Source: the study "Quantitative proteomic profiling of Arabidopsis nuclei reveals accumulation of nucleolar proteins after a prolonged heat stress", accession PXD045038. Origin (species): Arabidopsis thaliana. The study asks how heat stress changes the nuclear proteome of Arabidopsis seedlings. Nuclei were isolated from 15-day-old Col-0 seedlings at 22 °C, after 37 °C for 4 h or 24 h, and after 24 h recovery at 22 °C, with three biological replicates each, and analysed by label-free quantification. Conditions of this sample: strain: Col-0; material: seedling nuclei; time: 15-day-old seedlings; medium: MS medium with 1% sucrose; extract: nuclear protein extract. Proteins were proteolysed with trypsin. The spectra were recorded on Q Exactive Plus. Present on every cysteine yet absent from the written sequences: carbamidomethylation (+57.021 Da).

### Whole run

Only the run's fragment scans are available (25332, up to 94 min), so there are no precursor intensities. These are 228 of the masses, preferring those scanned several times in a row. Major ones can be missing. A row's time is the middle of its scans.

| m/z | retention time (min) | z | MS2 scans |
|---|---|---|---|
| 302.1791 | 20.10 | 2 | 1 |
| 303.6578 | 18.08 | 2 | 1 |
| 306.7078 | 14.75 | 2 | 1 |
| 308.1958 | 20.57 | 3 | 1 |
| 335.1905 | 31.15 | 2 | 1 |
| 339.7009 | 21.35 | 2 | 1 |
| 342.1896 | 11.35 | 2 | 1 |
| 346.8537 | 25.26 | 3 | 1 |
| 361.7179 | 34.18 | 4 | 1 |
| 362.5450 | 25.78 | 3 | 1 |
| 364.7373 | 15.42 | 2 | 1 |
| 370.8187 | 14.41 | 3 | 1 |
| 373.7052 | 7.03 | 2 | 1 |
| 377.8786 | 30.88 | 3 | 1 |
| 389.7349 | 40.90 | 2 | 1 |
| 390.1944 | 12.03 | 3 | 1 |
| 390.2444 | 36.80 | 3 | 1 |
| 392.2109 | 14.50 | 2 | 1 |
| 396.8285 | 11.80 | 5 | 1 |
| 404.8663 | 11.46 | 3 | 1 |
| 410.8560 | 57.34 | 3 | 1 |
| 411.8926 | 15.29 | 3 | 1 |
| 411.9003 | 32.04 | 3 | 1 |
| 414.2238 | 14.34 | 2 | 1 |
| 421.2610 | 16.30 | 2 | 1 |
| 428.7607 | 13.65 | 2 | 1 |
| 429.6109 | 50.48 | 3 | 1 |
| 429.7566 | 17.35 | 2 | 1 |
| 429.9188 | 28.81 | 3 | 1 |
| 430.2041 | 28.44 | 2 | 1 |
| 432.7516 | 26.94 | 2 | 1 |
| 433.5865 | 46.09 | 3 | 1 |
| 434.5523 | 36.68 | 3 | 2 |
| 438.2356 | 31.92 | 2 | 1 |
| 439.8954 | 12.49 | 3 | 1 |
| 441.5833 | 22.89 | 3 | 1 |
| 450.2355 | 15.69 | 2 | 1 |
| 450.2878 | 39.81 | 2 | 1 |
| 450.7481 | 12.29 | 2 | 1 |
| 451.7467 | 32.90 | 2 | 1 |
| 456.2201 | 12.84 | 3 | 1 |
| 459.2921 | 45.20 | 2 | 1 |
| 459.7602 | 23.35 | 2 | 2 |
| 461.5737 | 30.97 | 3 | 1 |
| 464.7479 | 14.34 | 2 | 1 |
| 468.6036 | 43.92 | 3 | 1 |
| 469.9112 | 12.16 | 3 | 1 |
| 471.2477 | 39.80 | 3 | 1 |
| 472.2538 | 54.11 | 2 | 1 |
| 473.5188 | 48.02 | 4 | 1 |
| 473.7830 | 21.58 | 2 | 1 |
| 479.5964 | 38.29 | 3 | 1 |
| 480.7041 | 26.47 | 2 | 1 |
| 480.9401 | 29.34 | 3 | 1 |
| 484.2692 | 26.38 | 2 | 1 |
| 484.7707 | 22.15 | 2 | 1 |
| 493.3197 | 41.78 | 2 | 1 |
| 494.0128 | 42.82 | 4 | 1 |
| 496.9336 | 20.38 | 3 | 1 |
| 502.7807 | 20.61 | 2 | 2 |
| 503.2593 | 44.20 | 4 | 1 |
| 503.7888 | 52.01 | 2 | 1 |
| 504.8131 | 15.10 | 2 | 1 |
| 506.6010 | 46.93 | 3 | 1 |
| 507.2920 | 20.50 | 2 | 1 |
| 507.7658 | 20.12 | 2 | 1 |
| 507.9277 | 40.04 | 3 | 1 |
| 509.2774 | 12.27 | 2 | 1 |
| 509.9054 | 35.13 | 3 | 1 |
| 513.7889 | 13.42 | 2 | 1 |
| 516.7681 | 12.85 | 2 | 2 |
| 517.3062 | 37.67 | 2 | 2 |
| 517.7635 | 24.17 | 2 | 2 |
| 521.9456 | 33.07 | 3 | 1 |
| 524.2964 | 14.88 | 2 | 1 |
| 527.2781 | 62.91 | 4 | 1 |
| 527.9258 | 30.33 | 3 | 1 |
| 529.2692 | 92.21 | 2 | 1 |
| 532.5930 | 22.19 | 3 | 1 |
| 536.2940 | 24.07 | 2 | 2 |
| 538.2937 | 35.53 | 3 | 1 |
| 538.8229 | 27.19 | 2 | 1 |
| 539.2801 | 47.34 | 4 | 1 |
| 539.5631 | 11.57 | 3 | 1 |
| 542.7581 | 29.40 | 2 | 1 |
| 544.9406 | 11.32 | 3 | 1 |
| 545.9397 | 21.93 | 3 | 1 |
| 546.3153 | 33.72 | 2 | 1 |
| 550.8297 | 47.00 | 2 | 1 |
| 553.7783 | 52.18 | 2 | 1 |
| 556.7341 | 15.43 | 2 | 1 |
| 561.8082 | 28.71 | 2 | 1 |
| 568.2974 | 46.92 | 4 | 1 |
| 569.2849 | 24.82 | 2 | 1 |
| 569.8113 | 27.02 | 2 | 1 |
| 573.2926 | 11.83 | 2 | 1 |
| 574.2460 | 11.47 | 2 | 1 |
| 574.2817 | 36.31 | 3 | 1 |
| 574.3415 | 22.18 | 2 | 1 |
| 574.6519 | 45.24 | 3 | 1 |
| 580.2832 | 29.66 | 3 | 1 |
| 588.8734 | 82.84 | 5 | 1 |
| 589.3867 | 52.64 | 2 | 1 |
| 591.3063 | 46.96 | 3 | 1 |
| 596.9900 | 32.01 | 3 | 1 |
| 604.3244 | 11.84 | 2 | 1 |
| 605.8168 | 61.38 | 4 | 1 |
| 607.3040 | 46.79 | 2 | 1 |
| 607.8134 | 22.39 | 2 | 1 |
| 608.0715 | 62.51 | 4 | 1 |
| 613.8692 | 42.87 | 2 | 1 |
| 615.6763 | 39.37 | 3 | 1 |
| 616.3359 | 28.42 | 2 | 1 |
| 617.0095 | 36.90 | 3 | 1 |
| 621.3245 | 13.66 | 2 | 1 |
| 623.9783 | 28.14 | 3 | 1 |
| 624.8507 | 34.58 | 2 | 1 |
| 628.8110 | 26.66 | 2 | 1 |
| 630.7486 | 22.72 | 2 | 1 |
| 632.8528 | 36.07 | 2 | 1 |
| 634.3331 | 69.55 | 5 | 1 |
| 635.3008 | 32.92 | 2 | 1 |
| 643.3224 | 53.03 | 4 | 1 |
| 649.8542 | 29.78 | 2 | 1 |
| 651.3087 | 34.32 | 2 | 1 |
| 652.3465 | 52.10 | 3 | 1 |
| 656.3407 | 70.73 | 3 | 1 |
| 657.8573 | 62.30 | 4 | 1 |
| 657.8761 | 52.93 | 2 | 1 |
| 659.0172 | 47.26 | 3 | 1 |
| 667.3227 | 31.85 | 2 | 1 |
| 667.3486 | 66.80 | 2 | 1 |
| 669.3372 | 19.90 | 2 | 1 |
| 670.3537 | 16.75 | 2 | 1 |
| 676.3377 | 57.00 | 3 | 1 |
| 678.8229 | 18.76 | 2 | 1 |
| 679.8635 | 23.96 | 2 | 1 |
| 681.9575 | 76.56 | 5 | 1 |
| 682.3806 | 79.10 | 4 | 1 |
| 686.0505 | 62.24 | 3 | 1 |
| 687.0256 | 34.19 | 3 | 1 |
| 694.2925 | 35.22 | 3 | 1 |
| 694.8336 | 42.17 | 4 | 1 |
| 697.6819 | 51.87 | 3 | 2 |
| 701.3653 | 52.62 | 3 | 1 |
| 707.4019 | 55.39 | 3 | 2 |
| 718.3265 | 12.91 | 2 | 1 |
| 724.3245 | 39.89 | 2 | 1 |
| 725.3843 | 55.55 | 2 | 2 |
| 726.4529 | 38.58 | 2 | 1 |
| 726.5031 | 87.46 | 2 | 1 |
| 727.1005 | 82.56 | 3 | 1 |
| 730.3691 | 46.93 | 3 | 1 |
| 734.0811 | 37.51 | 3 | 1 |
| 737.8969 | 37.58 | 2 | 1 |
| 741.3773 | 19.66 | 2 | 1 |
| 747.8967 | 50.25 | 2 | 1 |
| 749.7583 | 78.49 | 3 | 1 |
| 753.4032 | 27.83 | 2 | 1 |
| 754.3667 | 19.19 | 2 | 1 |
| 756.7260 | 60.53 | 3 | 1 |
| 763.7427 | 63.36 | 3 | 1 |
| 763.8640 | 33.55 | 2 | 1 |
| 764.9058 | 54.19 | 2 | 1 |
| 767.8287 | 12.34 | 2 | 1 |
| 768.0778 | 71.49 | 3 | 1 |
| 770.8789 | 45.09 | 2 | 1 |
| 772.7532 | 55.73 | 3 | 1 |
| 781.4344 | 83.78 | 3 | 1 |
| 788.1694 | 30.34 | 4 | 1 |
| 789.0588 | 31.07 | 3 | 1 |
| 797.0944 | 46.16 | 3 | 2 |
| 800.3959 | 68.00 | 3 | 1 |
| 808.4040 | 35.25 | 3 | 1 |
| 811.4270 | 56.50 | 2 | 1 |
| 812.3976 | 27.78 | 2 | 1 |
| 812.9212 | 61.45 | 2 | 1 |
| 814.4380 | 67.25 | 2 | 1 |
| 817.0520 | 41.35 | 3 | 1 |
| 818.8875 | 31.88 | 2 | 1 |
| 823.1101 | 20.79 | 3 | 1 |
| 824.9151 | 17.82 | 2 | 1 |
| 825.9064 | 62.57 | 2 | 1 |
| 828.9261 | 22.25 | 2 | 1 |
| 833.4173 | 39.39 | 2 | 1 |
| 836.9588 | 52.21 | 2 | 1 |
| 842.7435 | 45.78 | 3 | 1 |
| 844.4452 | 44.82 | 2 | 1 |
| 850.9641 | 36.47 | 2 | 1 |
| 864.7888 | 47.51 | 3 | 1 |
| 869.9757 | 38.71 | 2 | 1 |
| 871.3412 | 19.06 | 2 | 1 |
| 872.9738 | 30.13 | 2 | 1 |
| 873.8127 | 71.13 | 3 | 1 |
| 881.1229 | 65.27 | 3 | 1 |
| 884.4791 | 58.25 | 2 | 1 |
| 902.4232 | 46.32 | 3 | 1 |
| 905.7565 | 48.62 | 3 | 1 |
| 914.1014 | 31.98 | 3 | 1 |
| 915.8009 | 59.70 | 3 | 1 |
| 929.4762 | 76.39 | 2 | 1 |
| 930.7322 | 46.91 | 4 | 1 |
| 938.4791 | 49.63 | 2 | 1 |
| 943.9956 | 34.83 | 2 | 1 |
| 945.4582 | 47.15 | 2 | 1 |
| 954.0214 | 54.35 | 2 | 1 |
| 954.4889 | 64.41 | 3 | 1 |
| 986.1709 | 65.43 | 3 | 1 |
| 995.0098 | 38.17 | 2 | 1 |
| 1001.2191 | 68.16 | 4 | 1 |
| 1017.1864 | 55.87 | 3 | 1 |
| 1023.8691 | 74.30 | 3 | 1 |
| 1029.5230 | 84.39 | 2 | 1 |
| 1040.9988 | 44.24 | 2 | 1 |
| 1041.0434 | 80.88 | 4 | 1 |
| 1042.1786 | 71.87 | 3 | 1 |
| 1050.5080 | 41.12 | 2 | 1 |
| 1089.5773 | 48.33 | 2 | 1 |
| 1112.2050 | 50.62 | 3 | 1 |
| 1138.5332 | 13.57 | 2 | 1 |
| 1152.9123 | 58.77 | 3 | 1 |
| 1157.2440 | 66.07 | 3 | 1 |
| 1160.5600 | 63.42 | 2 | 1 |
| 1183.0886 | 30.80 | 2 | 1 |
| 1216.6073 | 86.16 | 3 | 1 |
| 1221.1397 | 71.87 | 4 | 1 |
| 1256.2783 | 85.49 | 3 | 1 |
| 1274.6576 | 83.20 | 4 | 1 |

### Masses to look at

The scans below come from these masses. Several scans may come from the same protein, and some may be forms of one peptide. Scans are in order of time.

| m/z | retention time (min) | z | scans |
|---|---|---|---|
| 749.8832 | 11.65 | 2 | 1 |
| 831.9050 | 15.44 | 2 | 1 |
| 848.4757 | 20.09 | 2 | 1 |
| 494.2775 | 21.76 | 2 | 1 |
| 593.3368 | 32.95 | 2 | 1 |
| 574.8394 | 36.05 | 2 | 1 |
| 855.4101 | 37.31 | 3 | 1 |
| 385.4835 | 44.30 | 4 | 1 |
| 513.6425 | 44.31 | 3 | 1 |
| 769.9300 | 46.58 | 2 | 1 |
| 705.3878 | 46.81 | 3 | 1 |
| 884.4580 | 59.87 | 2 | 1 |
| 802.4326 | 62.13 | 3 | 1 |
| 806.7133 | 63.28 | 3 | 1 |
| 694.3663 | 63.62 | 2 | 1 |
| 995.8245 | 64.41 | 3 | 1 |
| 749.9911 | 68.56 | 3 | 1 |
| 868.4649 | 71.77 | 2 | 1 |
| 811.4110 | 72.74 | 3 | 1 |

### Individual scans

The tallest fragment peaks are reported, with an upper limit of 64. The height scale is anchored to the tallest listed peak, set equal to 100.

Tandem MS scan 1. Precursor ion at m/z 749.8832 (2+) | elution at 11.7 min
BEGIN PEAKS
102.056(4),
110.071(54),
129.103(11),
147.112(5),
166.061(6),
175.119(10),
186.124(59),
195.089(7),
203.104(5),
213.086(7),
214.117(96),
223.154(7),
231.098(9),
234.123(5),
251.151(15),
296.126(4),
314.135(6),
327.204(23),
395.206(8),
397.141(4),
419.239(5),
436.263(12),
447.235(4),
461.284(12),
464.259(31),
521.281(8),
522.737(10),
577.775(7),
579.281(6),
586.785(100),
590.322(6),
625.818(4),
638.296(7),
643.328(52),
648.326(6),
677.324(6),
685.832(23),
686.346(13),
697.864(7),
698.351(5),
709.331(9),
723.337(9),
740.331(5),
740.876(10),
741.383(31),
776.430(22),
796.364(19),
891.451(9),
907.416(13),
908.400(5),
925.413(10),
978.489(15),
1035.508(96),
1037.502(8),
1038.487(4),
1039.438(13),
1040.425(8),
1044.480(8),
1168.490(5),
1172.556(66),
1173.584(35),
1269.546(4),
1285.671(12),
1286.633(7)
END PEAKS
Rank 1: NVIHGSDSVESARK
Probability: 99%
Alternatives: -
Marked peaks: 147.112 [y1+ +K] | 461.284 [y4+ +SAR] | 590.322 [y5+ +E] | 776.430 [y7+ +SV] | 891.451 [y8+ +D] | 978.489 [y9+ +S] | 1035.508 [y10+ +G] | 1172.556 [y11+ +H] | 586.785 [y11++] | 1285.671 [y12+ +I] | 643.328 [y12++] | 214.117 [b2+ +NV] | 327.204 [b3+ +I] | 464.259 [b4+ +H] | 521.281 [b5+ +G] | 723.337 [b7+ +SD] | 1038.487 [b10+ +SVE] | 129.103 [y1-H2O+] | 577.775 [y11-H2O++] | 447.235 [b4-NH3+] | 186.124 [a2+] | 436.263 [a4+] | 740.876 [parent-H2O++] | 741.383 [parent-NH3++] | 195.089 [int HG] | 223.154 [int IH-CO] | 251.151 [int IH] | 395.206 [int IHGS] | 102.056 [Imm-E] | 110.071 [Imm-H]

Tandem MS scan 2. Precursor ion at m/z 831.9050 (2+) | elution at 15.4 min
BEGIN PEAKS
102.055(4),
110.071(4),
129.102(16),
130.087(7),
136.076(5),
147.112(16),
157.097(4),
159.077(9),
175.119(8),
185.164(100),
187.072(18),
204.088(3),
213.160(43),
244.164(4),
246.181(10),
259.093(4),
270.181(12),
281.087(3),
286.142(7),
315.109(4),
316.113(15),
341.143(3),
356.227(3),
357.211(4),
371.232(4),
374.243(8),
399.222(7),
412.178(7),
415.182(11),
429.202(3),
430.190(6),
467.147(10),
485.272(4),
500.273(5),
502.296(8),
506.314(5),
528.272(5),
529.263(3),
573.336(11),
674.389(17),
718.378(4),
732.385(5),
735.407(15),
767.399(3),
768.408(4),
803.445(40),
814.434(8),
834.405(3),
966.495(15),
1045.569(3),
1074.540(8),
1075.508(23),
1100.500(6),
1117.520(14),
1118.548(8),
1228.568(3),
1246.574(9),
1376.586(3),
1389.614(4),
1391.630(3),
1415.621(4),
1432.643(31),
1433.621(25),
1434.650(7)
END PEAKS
Rank 1: unidentified

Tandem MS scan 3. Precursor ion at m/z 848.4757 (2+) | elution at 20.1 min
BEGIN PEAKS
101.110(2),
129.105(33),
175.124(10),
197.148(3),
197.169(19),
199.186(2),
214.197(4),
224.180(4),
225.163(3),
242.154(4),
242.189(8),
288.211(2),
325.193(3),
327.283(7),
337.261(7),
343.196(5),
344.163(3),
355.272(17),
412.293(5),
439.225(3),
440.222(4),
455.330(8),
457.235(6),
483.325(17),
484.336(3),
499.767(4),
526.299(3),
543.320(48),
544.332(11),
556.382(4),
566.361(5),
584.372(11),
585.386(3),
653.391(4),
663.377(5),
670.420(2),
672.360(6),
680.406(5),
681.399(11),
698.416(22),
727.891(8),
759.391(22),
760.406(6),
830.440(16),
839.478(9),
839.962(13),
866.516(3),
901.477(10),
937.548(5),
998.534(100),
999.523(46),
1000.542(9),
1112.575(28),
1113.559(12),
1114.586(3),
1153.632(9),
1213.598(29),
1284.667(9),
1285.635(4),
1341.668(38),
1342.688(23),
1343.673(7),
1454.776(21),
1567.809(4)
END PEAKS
Rank 1: KIIGATNPAASEPGTIR
Probability: 99%
Alternatives: -
Marked peaks: 543.320 [y5+] | 672.360 [y6+ +E] | 759.391 [y7+ +S] | 830.440 [y8+ +A] | 901.477 [y9+ +A] | 998.534 [y10+ +P] | 499.767 [y10++] | 1112.575 [y11+ +N] | 1213.598 [y12+ +T] | 1284.667 [y13+ +A] | 1341.668 [y14+ +G] | 1454.776 [y15+ +I] | 727.891 [y15++] | 242.189 [b2+ +KI] | 355.272 [b3+ +I] | 412.293 [b4+ +G] | 483.325 [b5+ +A] | 584.372 [b6+ +T] | 698.416 [b7+ +N] | 866.516 [b9+ +PA] | 937.548 [b10+ +A] | 1153.632 [b12+ +SE] | 526.299 [y5-NH3+] | 224.180 [b2-H2O+] | 225.163 [b2-NH3+] | 337.261 [b3-H2O+] | 566.361 [b6-H2O+] | 680.406 [b7-H2O+] | 681.399 [b7-NH3+] | 556.382 [a6+] | 839.478 [parent-H2O++] | 839.962 [parent-NH3++]

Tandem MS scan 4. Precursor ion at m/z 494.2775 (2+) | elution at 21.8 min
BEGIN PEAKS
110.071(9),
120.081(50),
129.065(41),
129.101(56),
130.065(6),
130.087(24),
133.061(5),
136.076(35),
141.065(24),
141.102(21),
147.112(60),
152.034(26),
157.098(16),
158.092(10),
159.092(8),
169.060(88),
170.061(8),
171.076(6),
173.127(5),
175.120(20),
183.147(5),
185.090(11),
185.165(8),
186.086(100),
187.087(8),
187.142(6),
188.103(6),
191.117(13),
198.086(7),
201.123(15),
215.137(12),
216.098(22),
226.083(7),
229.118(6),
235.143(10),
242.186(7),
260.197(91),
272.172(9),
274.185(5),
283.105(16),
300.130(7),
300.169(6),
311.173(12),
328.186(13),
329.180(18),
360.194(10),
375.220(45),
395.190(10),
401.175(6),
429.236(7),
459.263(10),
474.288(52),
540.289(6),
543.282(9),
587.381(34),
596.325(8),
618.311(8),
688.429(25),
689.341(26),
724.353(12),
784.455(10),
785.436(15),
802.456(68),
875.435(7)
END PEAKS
Rank 1: GQNTIVDLK
Probability: 99%
Alternatives: -
Marked peaks: 147.112 [y1+ +K] | 260.197 [y2+ +L] | 375.220 [y3+ +D] | 474.288 [y4+ +V] | 587.381 [y5+ +I] | 688.429 [y6+ +T] | 802.456 [y7+ +N] | 186.086 [b2+ +GQ] | 300.130 [b3+ +N] | 401.175 [b4+ +T] | 129.101 [y1-H2O+] | 130.087 [y1-NH3+] | 242.186 [y2-H2O+] | 784.455 [y7-H2O+] | 785.436 [y7-NH3+] | 169.060 [b2-NH3+] | 283.105 [b3-NH3+] | 158.092 [a2+] | 187.142 [int TI-CO] | 188.103 [int NT-CO] | 198.086 [int NT-H2O] | 201.123 [int DL-CO] | 215.137 [int TI] | 216.098 [int NT] | 229.118 [int DL] | 328.186 [int IVD] | 329.180 [int NTI] | 429.236 [int TIVD]

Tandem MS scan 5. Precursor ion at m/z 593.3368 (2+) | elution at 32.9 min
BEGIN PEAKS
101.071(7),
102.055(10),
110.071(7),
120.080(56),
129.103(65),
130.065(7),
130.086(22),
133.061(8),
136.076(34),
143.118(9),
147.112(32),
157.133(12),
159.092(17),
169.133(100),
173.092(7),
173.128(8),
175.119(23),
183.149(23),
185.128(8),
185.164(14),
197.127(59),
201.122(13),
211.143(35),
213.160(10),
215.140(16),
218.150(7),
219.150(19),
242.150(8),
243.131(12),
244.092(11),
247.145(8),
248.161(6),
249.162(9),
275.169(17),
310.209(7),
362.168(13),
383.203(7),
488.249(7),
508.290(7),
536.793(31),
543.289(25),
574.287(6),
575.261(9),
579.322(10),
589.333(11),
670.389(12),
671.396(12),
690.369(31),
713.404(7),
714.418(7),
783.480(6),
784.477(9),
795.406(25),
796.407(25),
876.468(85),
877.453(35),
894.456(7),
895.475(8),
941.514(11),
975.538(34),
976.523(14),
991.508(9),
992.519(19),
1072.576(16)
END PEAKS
Rank 1: IPVWTNSIGAK
Probability: 99%
Alternatives: -
Marked peaks: 147.112 [y1+ +K] | 218.150 [y2+ +A] | 275.169 [y3+ +G] | 589.333 [y6+ +NSI] | 690.369 [y7+ +T] | 876.468 [y8+ +W] | 975.538 [y9+ +V] | 1072.576 [y10+ +P] | 536.793 [y10++] | 211.143 [b2+ +IP] | 310.209 [b3+ +V] | 129.103 [y1-H2O+] | 130.086 [y1-NH3+] | 201.122 [y2-NH3+] | 579.322 [b5-H2O+] | 894.456 [b8-NH3+] | 183.149 [a2+] | 242.150 [int IGA] | 159.092 [Imm-W]

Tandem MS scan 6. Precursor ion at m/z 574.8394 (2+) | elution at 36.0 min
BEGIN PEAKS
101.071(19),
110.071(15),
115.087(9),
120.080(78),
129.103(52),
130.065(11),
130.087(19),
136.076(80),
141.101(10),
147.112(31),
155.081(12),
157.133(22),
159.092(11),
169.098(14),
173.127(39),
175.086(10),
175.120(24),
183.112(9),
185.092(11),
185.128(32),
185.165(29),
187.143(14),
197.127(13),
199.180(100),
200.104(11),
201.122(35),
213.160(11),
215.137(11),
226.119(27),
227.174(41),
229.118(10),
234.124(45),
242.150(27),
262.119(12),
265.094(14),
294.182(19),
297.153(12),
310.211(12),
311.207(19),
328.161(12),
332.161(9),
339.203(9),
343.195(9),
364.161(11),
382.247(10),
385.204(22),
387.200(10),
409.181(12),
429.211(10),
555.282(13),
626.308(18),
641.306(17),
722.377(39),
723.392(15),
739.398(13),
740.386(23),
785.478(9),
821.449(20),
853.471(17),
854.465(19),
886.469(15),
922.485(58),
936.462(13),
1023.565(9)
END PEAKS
Rank 1: LLTVTNNVFK
Probability: 99%
Alternatives: -
Marked peaks: 147.112 [y1+ +K] | 294.182 [y2+ +F] | 722.377 [y6+] | 821.449 [y7+ +V] | 922.485 [y8+ +T] | 227.174 [b2+ +LL] | 129.103 [y1-H2O+] | 130.087 [y1-NH3+] | 310.211 [b3-H2O+] | 739.398 [b7-NH3+] | 199.180 [a2+] | 328.161 [int NNV] | 120.080 [Imm-F]

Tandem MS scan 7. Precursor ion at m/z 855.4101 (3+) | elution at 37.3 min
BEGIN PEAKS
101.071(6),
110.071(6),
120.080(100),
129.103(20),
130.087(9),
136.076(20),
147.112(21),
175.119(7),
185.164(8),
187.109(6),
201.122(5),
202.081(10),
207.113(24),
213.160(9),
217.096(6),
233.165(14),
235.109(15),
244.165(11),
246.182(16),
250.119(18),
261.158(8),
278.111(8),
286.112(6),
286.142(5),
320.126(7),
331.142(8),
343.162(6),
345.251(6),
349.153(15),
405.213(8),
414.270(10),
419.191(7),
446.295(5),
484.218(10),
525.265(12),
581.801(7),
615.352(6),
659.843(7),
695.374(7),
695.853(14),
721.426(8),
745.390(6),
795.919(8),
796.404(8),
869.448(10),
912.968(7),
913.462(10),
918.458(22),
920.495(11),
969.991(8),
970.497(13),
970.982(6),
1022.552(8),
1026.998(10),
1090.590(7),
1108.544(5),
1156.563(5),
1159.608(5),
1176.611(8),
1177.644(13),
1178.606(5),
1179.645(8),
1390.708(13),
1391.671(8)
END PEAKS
Rank 1: FSNYNNSFTVGSSHSVDQFTVVK
Probability: 99%
Alternatives: -
Marked peaks: 147.112 [y1+ +K] | 246.182 [y2+ +V] | 345.251 [y3+ +V] | 446.295 [y4+ +T] | 721.426 [y6+ +QF] | 1022.552 [y9+ +SVD] | 1159.608 [y10+ +H] | 1390.708 [y13+ +GSS] | 695.853 [y13++] | 745.390 [y14++ +V] | 795.919 [y15++ +T] | 869.448 [y16++ +F] | 912.968 [y17++ +S] | 969.991 [y18++ +N] | 1026.998 [y19++ +N] | 1108.544 [y20++ +Y] | 235.109 [b2+ +FS] | 349.153 [b3+ +N] | 129.103 [y1-H2O+] | 130.087 [y1-NH3+] | 1156.563 [y21-H2O++] | 217.096 [b2-H2O+] | 331.142 [b3-H2O+] | 207.113 [a2+] | 187.109 [int SV] | 201.122 [int TV] | 202.081 [int SN] | 343.162 [int VDQ] | 405.213 [int FTVG] | 101.071 [Imm-Q] | 110.071 [Imm-H] | 120.080 [Imm-F] | 136.076 [Imm-Y] | 913.462 [y17++ isotope] | 970.497 [y18++ isotope]

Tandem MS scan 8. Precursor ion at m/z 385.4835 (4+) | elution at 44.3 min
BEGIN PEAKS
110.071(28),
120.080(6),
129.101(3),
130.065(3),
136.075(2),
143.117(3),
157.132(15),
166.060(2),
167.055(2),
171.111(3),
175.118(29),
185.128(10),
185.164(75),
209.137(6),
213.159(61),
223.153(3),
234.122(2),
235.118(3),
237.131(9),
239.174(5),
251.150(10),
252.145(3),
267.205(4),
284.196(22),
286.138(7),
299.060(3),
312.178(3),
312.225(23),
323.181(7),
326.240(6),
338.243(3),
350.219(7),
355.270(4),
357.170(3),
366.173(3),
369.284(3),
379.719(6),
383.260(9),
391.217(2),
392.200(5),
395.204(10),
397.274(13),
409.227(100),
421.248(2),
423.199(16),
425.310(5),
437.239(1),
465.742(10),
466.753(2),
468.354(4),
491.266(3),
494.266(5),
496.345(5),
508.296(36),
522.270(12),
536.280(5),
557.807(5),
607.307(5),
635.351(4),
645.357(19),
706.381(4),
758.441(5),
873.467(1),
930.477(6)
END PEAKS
Rank 1: VLVLALGDLHVPHR
Probability: 99%
Alternatives: -
Marked peaks: 175.118 [y1+ +R] | 312.178 [y2+ +H] | 409.227 [y3+ +P] | 508.296 [y4+ +V] | 645.357 [y5+ +H] | 323.181 [y5++] | 758.441 [y6+ +L] | 379.719 [y6++] | 873.467 [y7+ +D] | 437.239 [y7++] | 930.477 [y8+ +G] | 465.742 [y8++] | 557.807 [y10++ +AL] | 213.159 [b2+ +VL] | 312.225 [b3+ +V] | 425.310 [b4+ +L] | 496.345 [b5+ +A] | 391.217 [y3-H2O+] | 392.200 [y3-NH3+] | 491.266 [y4-NH3+] | 185.164 [a2+] | 468.354 [a5+] | 143.117 [int LG-CO] | 157.132 [int LA-CO] | 171.111 [int LG] | 185.128 [int LA] | 209.137 [int HV-CO] | 223.153 [int LH-CO] | 235.118 [int PH] | 237.131 [int HV] | 251.150 [int LH] | 284.196 [int VLA] | 286.138 [int LGD] | 326.240 [int LVL] | 350.219 [int LHV] | 366.173 [int DLH] | 423.199 [int GDLH] | 110.071 [Imm-H]

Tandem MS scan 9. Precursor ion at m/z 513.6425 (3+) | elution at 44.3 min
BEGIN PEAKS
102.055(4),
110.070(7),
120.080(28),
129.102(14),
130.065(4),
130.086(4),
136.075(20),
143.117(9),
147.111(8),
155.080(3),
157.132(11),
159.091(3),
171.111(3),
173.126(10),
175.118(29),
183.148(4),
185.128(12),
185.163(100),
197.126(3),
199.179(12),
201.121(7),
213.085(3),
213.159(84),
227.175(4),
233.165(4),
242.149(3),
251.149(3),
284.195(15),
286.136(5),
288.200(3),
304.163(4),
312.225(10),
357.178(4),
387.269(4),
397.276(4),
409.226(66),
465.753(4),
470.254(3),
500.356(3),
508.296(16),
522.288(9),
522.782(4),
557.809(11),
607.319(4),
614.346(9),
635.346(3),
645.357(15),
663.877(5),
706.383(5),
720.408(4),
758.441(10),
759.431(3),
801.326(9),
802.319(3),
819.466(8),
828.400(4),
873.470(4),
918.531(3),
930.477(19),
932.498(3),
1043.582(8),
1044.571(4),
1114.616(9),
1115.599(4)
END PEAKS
Same neutral mass as scan 8, in a different charge state and at about the same time. Shared peaks include that scan's y3+, y4+, y5+, y6+, y7+, y8+, y8++ and y10++.
Rank 1: VLVLALGDLHVPHR
Probability: 99%
Alternatives: -
Marked peaks: 175.118 [y1+ +R] | 409.226 [y3+ +PH] | 508.296 [y4+ +V] | 645.357 [y5+ +H] | 758.441 [y6+ +L] | 873.470 [y7+ +D] | 930.477 [y8+ +G] | 465.753 [y8++] | 1043.582 [y9+ +L] | 522.288 [y9++] | 1114.616 [y10+ +A] | 557.809 [y10++] | 614.346 [y11++ +L] | 663.877 [y12++ +V] | 213.159 [b2+ +VL] | 312.225 [b3+ +V] | 185.163 [a2+] | 143.117 [int LG-CO] | 157.132 [int LA-CO] | 171.111 [int LG] | 185.128 [int LA] | 197.126 [int VP] | 242.149 [int ALG] | 251.149 [int LH] | 284.195 [int VLA] | 357.178 [int ALGD] | 397.276 [int LVLA] | 110.070 [Imm-H]

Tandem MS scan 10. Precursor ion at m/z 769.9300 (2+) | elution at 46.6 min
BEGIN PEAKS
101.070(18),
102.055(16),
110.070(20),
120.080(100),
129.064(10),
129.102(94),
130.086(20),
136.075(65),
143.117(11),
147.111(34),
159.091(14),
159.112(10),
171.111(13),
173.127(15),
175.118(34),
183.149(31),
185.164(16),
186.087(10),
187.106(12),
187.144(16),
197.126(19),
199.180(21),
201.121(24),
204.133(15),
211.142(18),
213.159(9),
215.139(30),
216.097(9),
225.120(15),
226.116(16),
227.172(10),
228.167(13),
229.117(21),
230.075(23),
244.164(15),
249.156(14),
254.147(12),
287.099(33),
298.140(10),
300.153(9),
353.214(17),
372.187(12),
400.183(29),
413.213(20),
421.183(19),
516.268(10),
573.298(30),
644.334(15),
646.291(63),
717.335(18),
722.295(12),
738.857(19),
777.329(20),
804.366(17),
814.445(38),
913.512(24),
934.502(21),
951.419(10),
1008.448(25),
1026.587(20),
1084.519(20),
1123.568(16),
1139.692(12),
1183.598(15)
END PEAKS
Rank 1: NDGLILVGLAGPSGAGK
Probability: 99%
Alternatives: -
Marked peaks: 147.111 [y1+ +K] | 204.133 [y2+ +G] | 516.268 [y6+] | 573.298 [y7+ +G] | 644.334 [y8+ +A] | 814.445 [y10+ +GL] | 913.512 [y11+ +V] | 1026.587 [y12+ +L] | 1139.692 [y13+ +I] | 230.075 [b2+ +ND] | 287.099 [b3+ +G] | 400.183 [b4+ +L] | 129.102 [y1-H2O+] | 130.086 [y1-NH3+] | 187.106 [y2-NH3+] | 372.187 [a4+] | 186.087 [int GAG] | 216.097 [int SGA] | 226.116 [int AGP]
Likely co-fragmented peptide: FKDGDDVPPLVIGFSAPQGCGK, 3+, precursor 768.71. Ions: 421.183 [y4+] | 717.335 [y7+] | 804.366 [y8+] | 1008.448 [y10+] | 1183.598 [b11+]

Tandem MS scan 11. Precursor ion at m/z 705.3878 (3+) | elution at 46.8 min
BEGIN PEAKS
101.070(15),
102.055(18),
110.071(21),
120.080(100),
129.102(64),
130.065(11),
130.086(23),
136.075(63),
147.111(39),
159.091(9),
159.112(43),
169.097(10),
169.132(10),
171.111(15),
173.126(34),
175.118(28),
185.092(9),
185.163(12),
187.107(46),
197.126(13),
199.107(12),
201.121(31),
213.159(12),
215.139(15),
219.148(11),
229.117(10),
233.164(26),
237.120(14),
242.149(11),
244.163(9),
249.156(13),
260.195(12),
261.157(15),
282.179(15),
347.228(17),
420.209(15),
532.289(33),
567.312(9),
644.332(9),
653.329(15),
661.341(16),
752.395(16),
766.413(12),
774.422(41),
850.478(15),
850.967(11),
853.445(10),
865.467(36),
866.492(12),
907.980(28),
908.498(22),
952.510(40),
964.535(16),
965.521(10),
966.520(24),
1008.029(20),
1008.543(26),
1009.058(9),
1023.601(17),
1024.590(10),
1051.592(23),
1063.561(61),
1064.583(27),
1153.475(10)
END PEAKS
Rank 1: VSLN[Deamidated]GRPLNVPTSGNFLSIK
Probability: 70%
Alternatives: VSLNGRPLN[Deamidated]VPTSGNFLSIK, 30%
Marked peaks (best match): 147.111 [y1+ +K] | 260.195 [y2+ +I] | 347.228 [y3+ +S] | 865.467 [y8+] | 966.520 [y9+ +T] | 1063.561 [y10+ +P] | 532.289 [y10++] | 850.478 [y16++] | 907.980 [y17++ +N[Deamidated]] | 964.535 [y18++ +L] | 1008.029 [y19++ +S] | 187.107 [b2+ +VS] | 952.510 [b9+] | 1051.592 [b10+ +V] | 129.102 [y1-H2O+] | 130.086 [y1-NH3+] | 169.097 [b2-H2O+] | 282.179 [b3-H2O+] | 159.112 [a2+] | 169.132 [int VP-CO] | 171.111 [int PT-CO] | 173.126 [int SL-CO] | 197.126 [int VP] | 199.107 [int PT] | 201.121 [int SL] | 229.117 [int LN[Deamidated]] | 233.164 [int FL-CO] | 261.157 [int FL] | 120.080 [Imm-F]

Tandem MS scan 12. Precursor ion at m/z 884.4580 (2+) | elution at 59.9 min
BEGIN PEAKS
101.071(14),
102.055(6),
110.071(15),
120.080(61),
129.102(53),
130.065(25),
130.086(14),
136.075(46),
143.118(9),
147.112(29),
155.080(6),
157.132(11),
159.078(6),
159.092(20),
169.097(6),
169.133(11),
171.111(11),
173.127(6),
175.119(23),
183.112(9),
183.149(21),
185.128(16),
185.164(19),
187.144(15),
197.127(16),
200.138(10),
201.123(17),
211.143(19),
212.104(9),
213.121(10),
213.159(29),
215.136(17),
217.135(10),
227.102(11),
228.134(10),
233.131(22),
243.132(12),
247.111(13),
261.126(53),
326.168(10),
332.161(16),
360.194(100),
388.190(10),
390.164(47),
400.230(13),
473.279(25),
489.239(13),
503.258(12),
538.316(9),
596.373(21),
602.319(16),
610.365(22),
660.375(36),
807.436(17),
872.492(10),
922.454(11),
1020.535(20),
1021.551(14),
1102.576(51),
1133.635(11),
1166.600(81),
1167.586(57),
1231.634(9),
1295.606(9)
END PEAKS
Rank 1: LVM[Oxidation]LEPFDFPGM[Oxidation]IVK
Probability: 99%
Alternatives: -
Marked peaks: 147.112 [y1+ +K] | 660.375 [y6+] | 807.436 [y7+ +F] | 922.454 [y8+ +D] | 1166.600 [y10+ +PF] | 213.159 [b2+ +LV] | 360.194 [b3+ +M[Oxidation]] | 473.279 [b4+ +L] | 602.319 [b5+ +E] | 129.102 [y1-H2O+] | 130.086 [y1-NH3+] | 596.373 [y6-CH4SO+] | 1231.634 [y11-CH4SO+] | 185.164 [a2+] | 489.239 [int VM[Oxidation]LE] | 102.055 [Imm-E] | 120.080 [Imm-F]

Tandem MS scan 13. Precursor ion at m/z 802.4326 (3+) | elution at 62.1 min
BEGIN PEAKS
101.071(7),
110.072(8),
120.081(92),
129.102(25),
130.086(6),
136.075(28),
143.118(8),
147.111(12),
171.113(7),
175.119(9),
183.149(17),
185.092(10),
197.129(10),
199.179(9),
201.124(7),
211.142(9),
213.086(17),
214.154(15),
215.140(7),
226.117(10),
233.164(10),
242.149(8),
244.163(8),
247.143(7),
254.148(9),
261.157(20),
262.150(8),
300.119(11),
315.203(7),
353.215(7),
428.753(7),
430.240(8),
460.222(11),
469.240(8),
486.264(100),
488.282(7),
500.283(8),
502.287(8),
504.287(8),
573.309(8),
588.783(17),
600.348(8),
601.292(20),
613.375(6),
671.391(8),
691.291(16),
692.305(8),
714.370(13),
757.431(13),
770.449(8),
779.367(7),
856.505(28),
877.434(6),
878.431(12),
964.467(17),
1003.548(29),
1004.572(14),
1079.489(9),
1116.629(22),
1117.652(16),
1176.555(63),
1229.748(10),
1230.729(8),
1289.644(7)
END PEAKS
Rank 1: FKDLPGVVFILPDSYIDPQNK
Probability: 99%
Alternatives: -
Marked peaks: 147.111 [y1+ +K] | 261.157 [y2+ +N] | 486.264 [y4+ +PQ] | 601.292 [y5+ +D] | 714.370 [y6+ +I] | 877.434 [y7+ +Y] | 964.467 [y8+ +S] | 1079.489 [y9+ +D] | 1176.555 [y10+ +P] | 588.783 [y10++] | 1289.644 [y11+ +L] | 504.287 [b4+] | 757.431 [b7+ +PGV] | 856.505 [b8+ +V] | 428.753 [b8++] | 1003.548 [b9+ +F] | 502.287 [b9++] | 1116.629 [b10+ +I] | 1229.748 [b11+ +L] | 129.102 [y1-H2O+] | 130.086 [y1-NH3+] | 469.240 [y4-NH3+] | 183.149 [int LP-CO] | 185.092 [int PD-CO] | 211.142 [int LP] | 213.086 [int PD] | 226.117 [int PQ] | 247.143 [int VF] | 254.148 [int PGV] | 300.119 [int PDS] | 613.375 [int PGVVFI] | 691.291 [int PDSYID] | 101.071 [Imm-Q] | 120.081 [Imm-F] | 136.075 [Imm-Y]

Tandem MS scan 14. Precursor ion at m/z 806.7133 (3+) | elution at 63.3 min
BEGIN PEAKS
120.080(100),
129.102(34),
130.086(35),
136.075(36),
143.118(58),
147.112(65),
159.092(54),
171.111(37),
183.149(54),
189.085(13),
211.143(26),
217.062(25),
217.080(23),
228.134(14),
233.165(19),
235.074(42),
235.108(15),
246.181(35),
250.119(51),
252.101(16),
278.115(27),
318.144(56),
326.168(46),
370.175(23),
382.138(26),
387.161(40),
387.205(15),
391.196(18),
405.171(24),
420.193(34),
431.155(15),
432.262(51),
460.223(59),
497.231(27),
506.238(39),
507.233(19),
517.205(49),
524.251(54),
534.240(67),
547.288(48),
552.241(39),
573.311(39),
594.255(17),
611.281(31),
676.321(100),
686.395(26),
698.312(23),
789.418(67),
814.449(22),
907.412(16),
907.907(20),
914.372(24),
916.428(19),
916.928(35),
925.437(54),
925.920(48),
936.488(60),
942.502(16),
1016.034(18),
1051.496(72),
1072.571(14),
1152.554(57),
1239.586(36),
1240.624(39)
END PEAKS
Rank 1: no confident match

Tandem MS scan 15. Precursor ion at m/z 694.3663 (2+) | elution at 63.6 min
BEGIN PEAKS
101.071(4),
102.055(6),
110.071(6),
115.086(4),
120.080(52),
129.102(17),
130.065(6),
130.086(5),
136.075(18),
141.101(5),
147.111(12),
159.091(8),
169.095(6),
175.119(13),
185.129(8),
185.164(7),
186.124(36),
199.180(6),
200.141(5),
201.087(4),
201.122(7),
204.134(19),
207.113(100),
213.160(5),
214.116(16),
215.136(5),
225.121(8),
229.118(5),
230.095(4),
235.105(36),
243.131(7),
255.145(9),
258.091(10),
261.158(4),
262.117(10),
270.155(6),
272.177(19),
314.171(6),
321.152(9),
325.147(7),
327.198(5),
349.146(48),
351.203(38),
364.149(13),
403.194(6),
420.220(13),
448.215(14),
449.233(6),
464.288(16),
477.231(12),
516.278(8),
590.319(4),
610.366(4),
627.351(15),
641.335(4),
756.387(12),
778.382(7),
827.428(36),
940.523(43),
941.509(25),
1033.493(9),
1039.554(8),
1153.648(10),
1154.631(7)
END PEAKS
Rank 1: SFNVLAEYLFGK
Probability: 99%
Alternatives: -
Marked peaks: 147.111 [y1+ +K] | 204.134 [y2+ +G] | 351.203 [y3+ +F] | 464.288 [y4+ +L] | 627.351 [y5+ +Y] | 756.387 [y6+ +E] | 827.428 [y7+ +A] | 940.523 [y8+ +L] | 235.105 [b2+ +SF] | 349.146 [b3+ +N] | 448.215 [b4+ +V] | 129.102 [y1-H2O+] | 130.086 [y1-NH3+] | 186.124 [y2-H2O+] | 207.113 [a2+] | 321.152 [a3+] | 420.220 [a4+] | 185.129 [int LA] | 185.164 [int VL-CO] | 201.087 [int AE] | 213.160 [int VL] | 214.116 [int NV] | 261.158 [int LF] | 262.117 [int FN] | 314.171 [int LAE] | 364.149 [int AEY] | 477.231 [int LAEY] | 102.055 [Imm-E] | 120.080 [Imm-F] | 136.075 [Imm-Y]

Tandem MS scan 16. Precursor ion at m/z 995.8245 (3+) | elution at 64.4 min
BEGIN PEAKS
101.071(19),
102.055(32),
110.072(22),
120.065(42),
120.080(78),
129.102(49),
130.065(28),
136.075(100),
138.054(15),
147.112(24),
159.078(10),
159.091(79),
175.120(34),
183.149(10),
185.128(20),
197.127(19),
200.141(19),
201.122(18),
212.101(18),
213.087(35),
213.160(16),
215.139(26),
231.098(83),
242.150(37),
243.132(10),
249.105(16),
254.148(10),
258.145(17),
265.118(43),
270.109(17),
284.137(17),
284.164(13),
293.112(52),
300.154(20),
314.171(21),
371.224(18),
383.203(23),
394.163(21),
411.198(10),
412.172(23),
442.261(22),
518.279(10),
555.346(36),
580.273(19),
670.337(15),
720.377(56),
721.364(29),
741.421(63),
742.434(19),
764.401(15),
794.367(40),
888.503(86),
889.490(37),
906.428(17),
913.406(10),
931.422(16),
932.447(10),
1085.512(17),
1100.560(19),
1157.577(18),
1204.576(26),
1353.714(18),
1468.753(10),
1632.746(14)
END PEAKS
Rank 1: KEIALWFPDGPVNWQSSVHPWVYET
Probability: 99%
Alternatives: -
Marked peaks: 120.065 [y1+ +T] | 249.105 [y2+ +E] | 412.172 [y3+ +Y] | 794.367 [y6+ +PWV] | 931.422 [y7+ +H] | 1204.576 [y10+ +SSV] | 1632.746 [y13+ +NWQ] | 258.145 [b2+ +KE] | 371.224 [b3+ +I] | 442.261 [b4+ +A] | 555.346 [b5+ +L] | 741.421 [b6+ +W] | 888.503 [b7+ +F] | 1100.560 [b9+ +PD] | 1157.577 [b10+ +G] | 1353.714 [b12+ +PV] | 102.055 [y1-H2O+] | 231.098 [y2-H2O+] | 394.163 [y3-H2O+] | 913.406 [y7-H2O+] | 906.428 [y15-NH3++] | 185.128 [int IA] | 197.127 [int PV] | 213.087 [int PD] | 215.139 [int EI-CO] | 243.132 [int EI] | 254.148 [int GPV] | 265.118 [int YE-CO] | 270.109 [int PDG] | 284.137 [int PW] | 293.112 [int YE] | 314.171 [int EIA] | 383.203 [int PWV] | 411.198 [int SSVH] | 580.273 [int PDGPVN] | 101.071 [Imm-Q] | 110.072 [Imm-H] | 120.080 [Imm-F] | 136.075 [Imm-Y] | 159.091 [Imm-W]

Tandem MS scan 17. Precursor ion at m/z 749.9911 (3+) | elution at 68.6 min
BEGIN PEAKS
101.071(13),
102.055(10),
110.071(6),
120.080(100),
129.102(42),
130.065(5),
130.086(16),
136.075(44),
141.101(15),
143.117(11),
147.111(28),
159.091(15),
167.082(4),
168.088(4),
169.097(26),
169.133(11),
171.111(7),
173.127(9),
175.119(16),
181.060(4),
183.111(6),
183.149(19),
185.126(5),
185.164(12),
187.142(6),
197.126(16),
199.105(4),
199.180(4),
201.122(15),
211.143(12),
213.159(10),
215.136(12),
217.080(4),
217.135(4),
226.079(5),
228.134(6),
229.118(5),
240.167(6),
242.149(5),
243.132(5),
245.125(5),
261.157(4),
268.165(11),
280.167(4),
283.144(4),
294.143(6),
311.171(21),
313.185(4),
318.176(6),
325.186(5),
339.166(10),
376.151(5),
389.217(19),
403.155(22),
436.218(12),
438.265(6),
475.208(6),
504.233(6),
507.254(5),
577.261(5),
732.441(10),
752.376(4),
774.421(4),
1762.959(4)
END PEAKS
Rank 1: unassigned

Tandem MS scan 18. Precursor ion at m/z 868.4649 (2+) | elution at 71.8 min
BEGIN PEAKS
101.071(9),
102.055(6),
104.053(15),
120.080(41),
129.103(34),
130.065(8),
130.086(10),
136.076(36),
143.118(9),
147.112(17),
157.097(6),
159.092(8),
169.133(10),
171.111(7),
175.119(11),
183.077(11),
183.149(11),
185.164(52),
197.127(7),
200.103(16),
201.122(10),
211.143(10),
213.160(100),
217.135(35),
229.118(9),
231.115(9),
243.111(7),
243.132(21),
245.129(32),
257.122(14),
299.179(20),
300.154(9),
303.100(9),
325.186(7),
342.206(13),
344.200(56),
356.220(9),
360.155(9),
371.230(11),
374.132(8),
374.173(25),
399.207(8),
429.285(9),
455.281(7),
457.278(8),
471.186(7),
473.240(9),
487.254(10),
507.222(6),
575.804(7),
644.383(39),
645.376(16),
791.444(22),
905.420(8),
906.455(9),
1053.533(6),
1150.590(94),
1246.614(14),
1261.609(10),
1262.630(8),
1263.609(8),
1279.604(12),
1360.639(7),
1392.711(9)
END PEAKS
Rank 1: LVMLEPFDFPGMIVK
Probability: 99%
Alternatives: -
Marked peaks: 147.112 [y1+ +K] | 644.383 [y6+] | 791.444 [y7+ +F] | 906.455 [y8+ +D] | 1053.533 [y9+ +F] | 1150.590 [y10+ +P] | 575.804 [y10++] | 1392.711 [y12+ +LE] | 213.160 [b2+ +LV] | 344.200 [b3+ +M] | 457.278 [b4+ +L] | 1246.614 [b11+] | 129.103 [y1-H2O+] | 130.086 [y1-NH3+] | 1261.609 [y11-H2O+] | 1262.630 [y11-NH3+] | 185.164 [a2+] | 429.285 [a4+] | 217.135 [int ML-CO] | 231.115 [int VM] | 243.132 [int LE] | 245.129 [int ML] | 360.155 [int PFD] | 374.173 [int MLE] | 473.240 [int VMLE] | 487.254 [int LEPF] | 507.222 [int PFDF] | 102.055 [Imm-E] | 104.053 [Imm-M] | 120.080 [Imm-F]

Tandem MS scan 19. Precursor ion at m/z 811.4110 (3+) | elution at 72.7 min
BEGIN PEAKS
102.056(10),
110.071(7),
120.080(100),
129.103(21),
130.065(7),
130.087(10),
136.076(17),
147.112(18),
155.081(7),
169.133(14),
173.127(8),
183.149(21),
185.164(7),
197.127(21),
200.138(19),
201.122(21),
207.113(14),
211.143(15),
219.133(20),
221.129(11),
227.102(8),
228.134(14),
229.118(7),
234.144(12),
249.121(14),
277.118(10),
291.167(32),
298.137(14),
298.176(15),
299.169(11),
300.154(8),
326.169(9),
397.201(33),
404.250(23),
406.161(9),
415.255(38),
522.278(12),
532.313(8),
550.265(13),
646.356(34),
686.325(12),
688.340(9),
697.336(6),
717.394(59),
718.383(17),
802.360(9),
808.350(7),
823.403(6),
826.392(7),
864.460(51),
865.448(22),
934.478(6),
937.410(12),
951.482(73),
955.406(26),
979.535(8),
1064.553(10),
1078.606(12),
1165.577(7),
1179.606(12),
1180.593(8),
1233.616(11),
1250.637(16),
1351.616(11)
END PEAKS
Rank 1: unidentified

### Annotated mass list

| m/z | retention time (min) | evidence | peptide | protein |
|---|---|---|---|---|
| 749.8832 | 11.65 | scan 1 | NVIHGSDSVESARK | NDK1 |
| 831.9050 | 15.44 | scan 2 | no label | - |
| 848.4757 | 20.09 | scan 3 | KIIGATNPAASEPGTIR | NDK1 |
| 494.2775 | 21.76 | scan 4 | GQNTIVDLK | VDAC4 |
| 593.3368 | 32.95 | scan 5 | IPVWTNSIGAK | Proline-tRNA ligase (DUF1680) (Q84W43) |
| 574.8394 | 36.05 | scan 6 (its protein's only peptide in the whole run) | LLTVTNNVFK | NUDT1 (rests on one peptide) |
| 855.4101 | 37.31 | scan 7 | FSNYNNSFTVGSSHSVDQFTVVK | VDAC4 |
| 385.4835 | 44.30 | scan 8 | VLVLALGDLHVPHR | VPS29 |
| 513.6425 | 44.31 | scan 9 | VLVLALGDLHVPHR | VPS29 |
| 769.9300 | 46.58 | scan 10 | NDGLILVGLAGPSGAGK | TTM1 |
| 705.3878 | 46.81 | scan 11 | VSLN[Deamidated]GRPLNVPTSGNFLSIK (site uncertain) | Proline-tRNA ligase (DUF1680) (Q84W43) |
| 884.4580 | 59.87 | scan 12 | LVM[Oxidation]LEPFDFPGM[Oxidation]IVK | Proline-tRNA ligase (DUF1680) (Q84W43) |
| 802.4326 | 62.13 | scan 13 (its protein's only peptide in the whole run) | FKDLPGVVFILPDSYIDPQNK | MORF1 (rests on one peptide) |
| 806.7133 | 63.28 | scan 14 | no label | - |
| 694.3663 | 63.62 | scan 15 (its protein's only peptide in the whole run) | SFNVLAEYLFGK | At3g10130 (rests on one peptide) |
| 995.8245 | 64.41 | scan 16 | KEIALWFPDGPVNWQSSVHPWVYET | NDK1 |
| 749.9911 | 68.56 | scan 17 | no label | - |
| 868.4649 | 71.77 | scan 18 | LVMLEPFDFPGMIVK | Proline-tRNA ligase (DUF1680) (Q84W43) |
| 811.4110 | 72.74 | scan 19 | no label | - |

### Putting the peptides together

- Scans 1, 3 and 16: 3 peptides of Nucleoside diphosphate kinase 1 (NDK1, P39207). These scans cover residues 86-102 and 112-149 of its 149 residues.
- Scans 4 and 7: 2 peptides of Mitochondrial outer membrane protein porin 4 (VDAC4, Q9FKM2). These scans cover residues 62-70 and 204-226 of its 274 residues.
- Scans 5, 11, 12 and 18: 3 peptides of Proline-tRNA ligase (DUF1680) (At5g12960, Q84W43). These scans cover residues 566-596 and 729-743 of its 865 residues.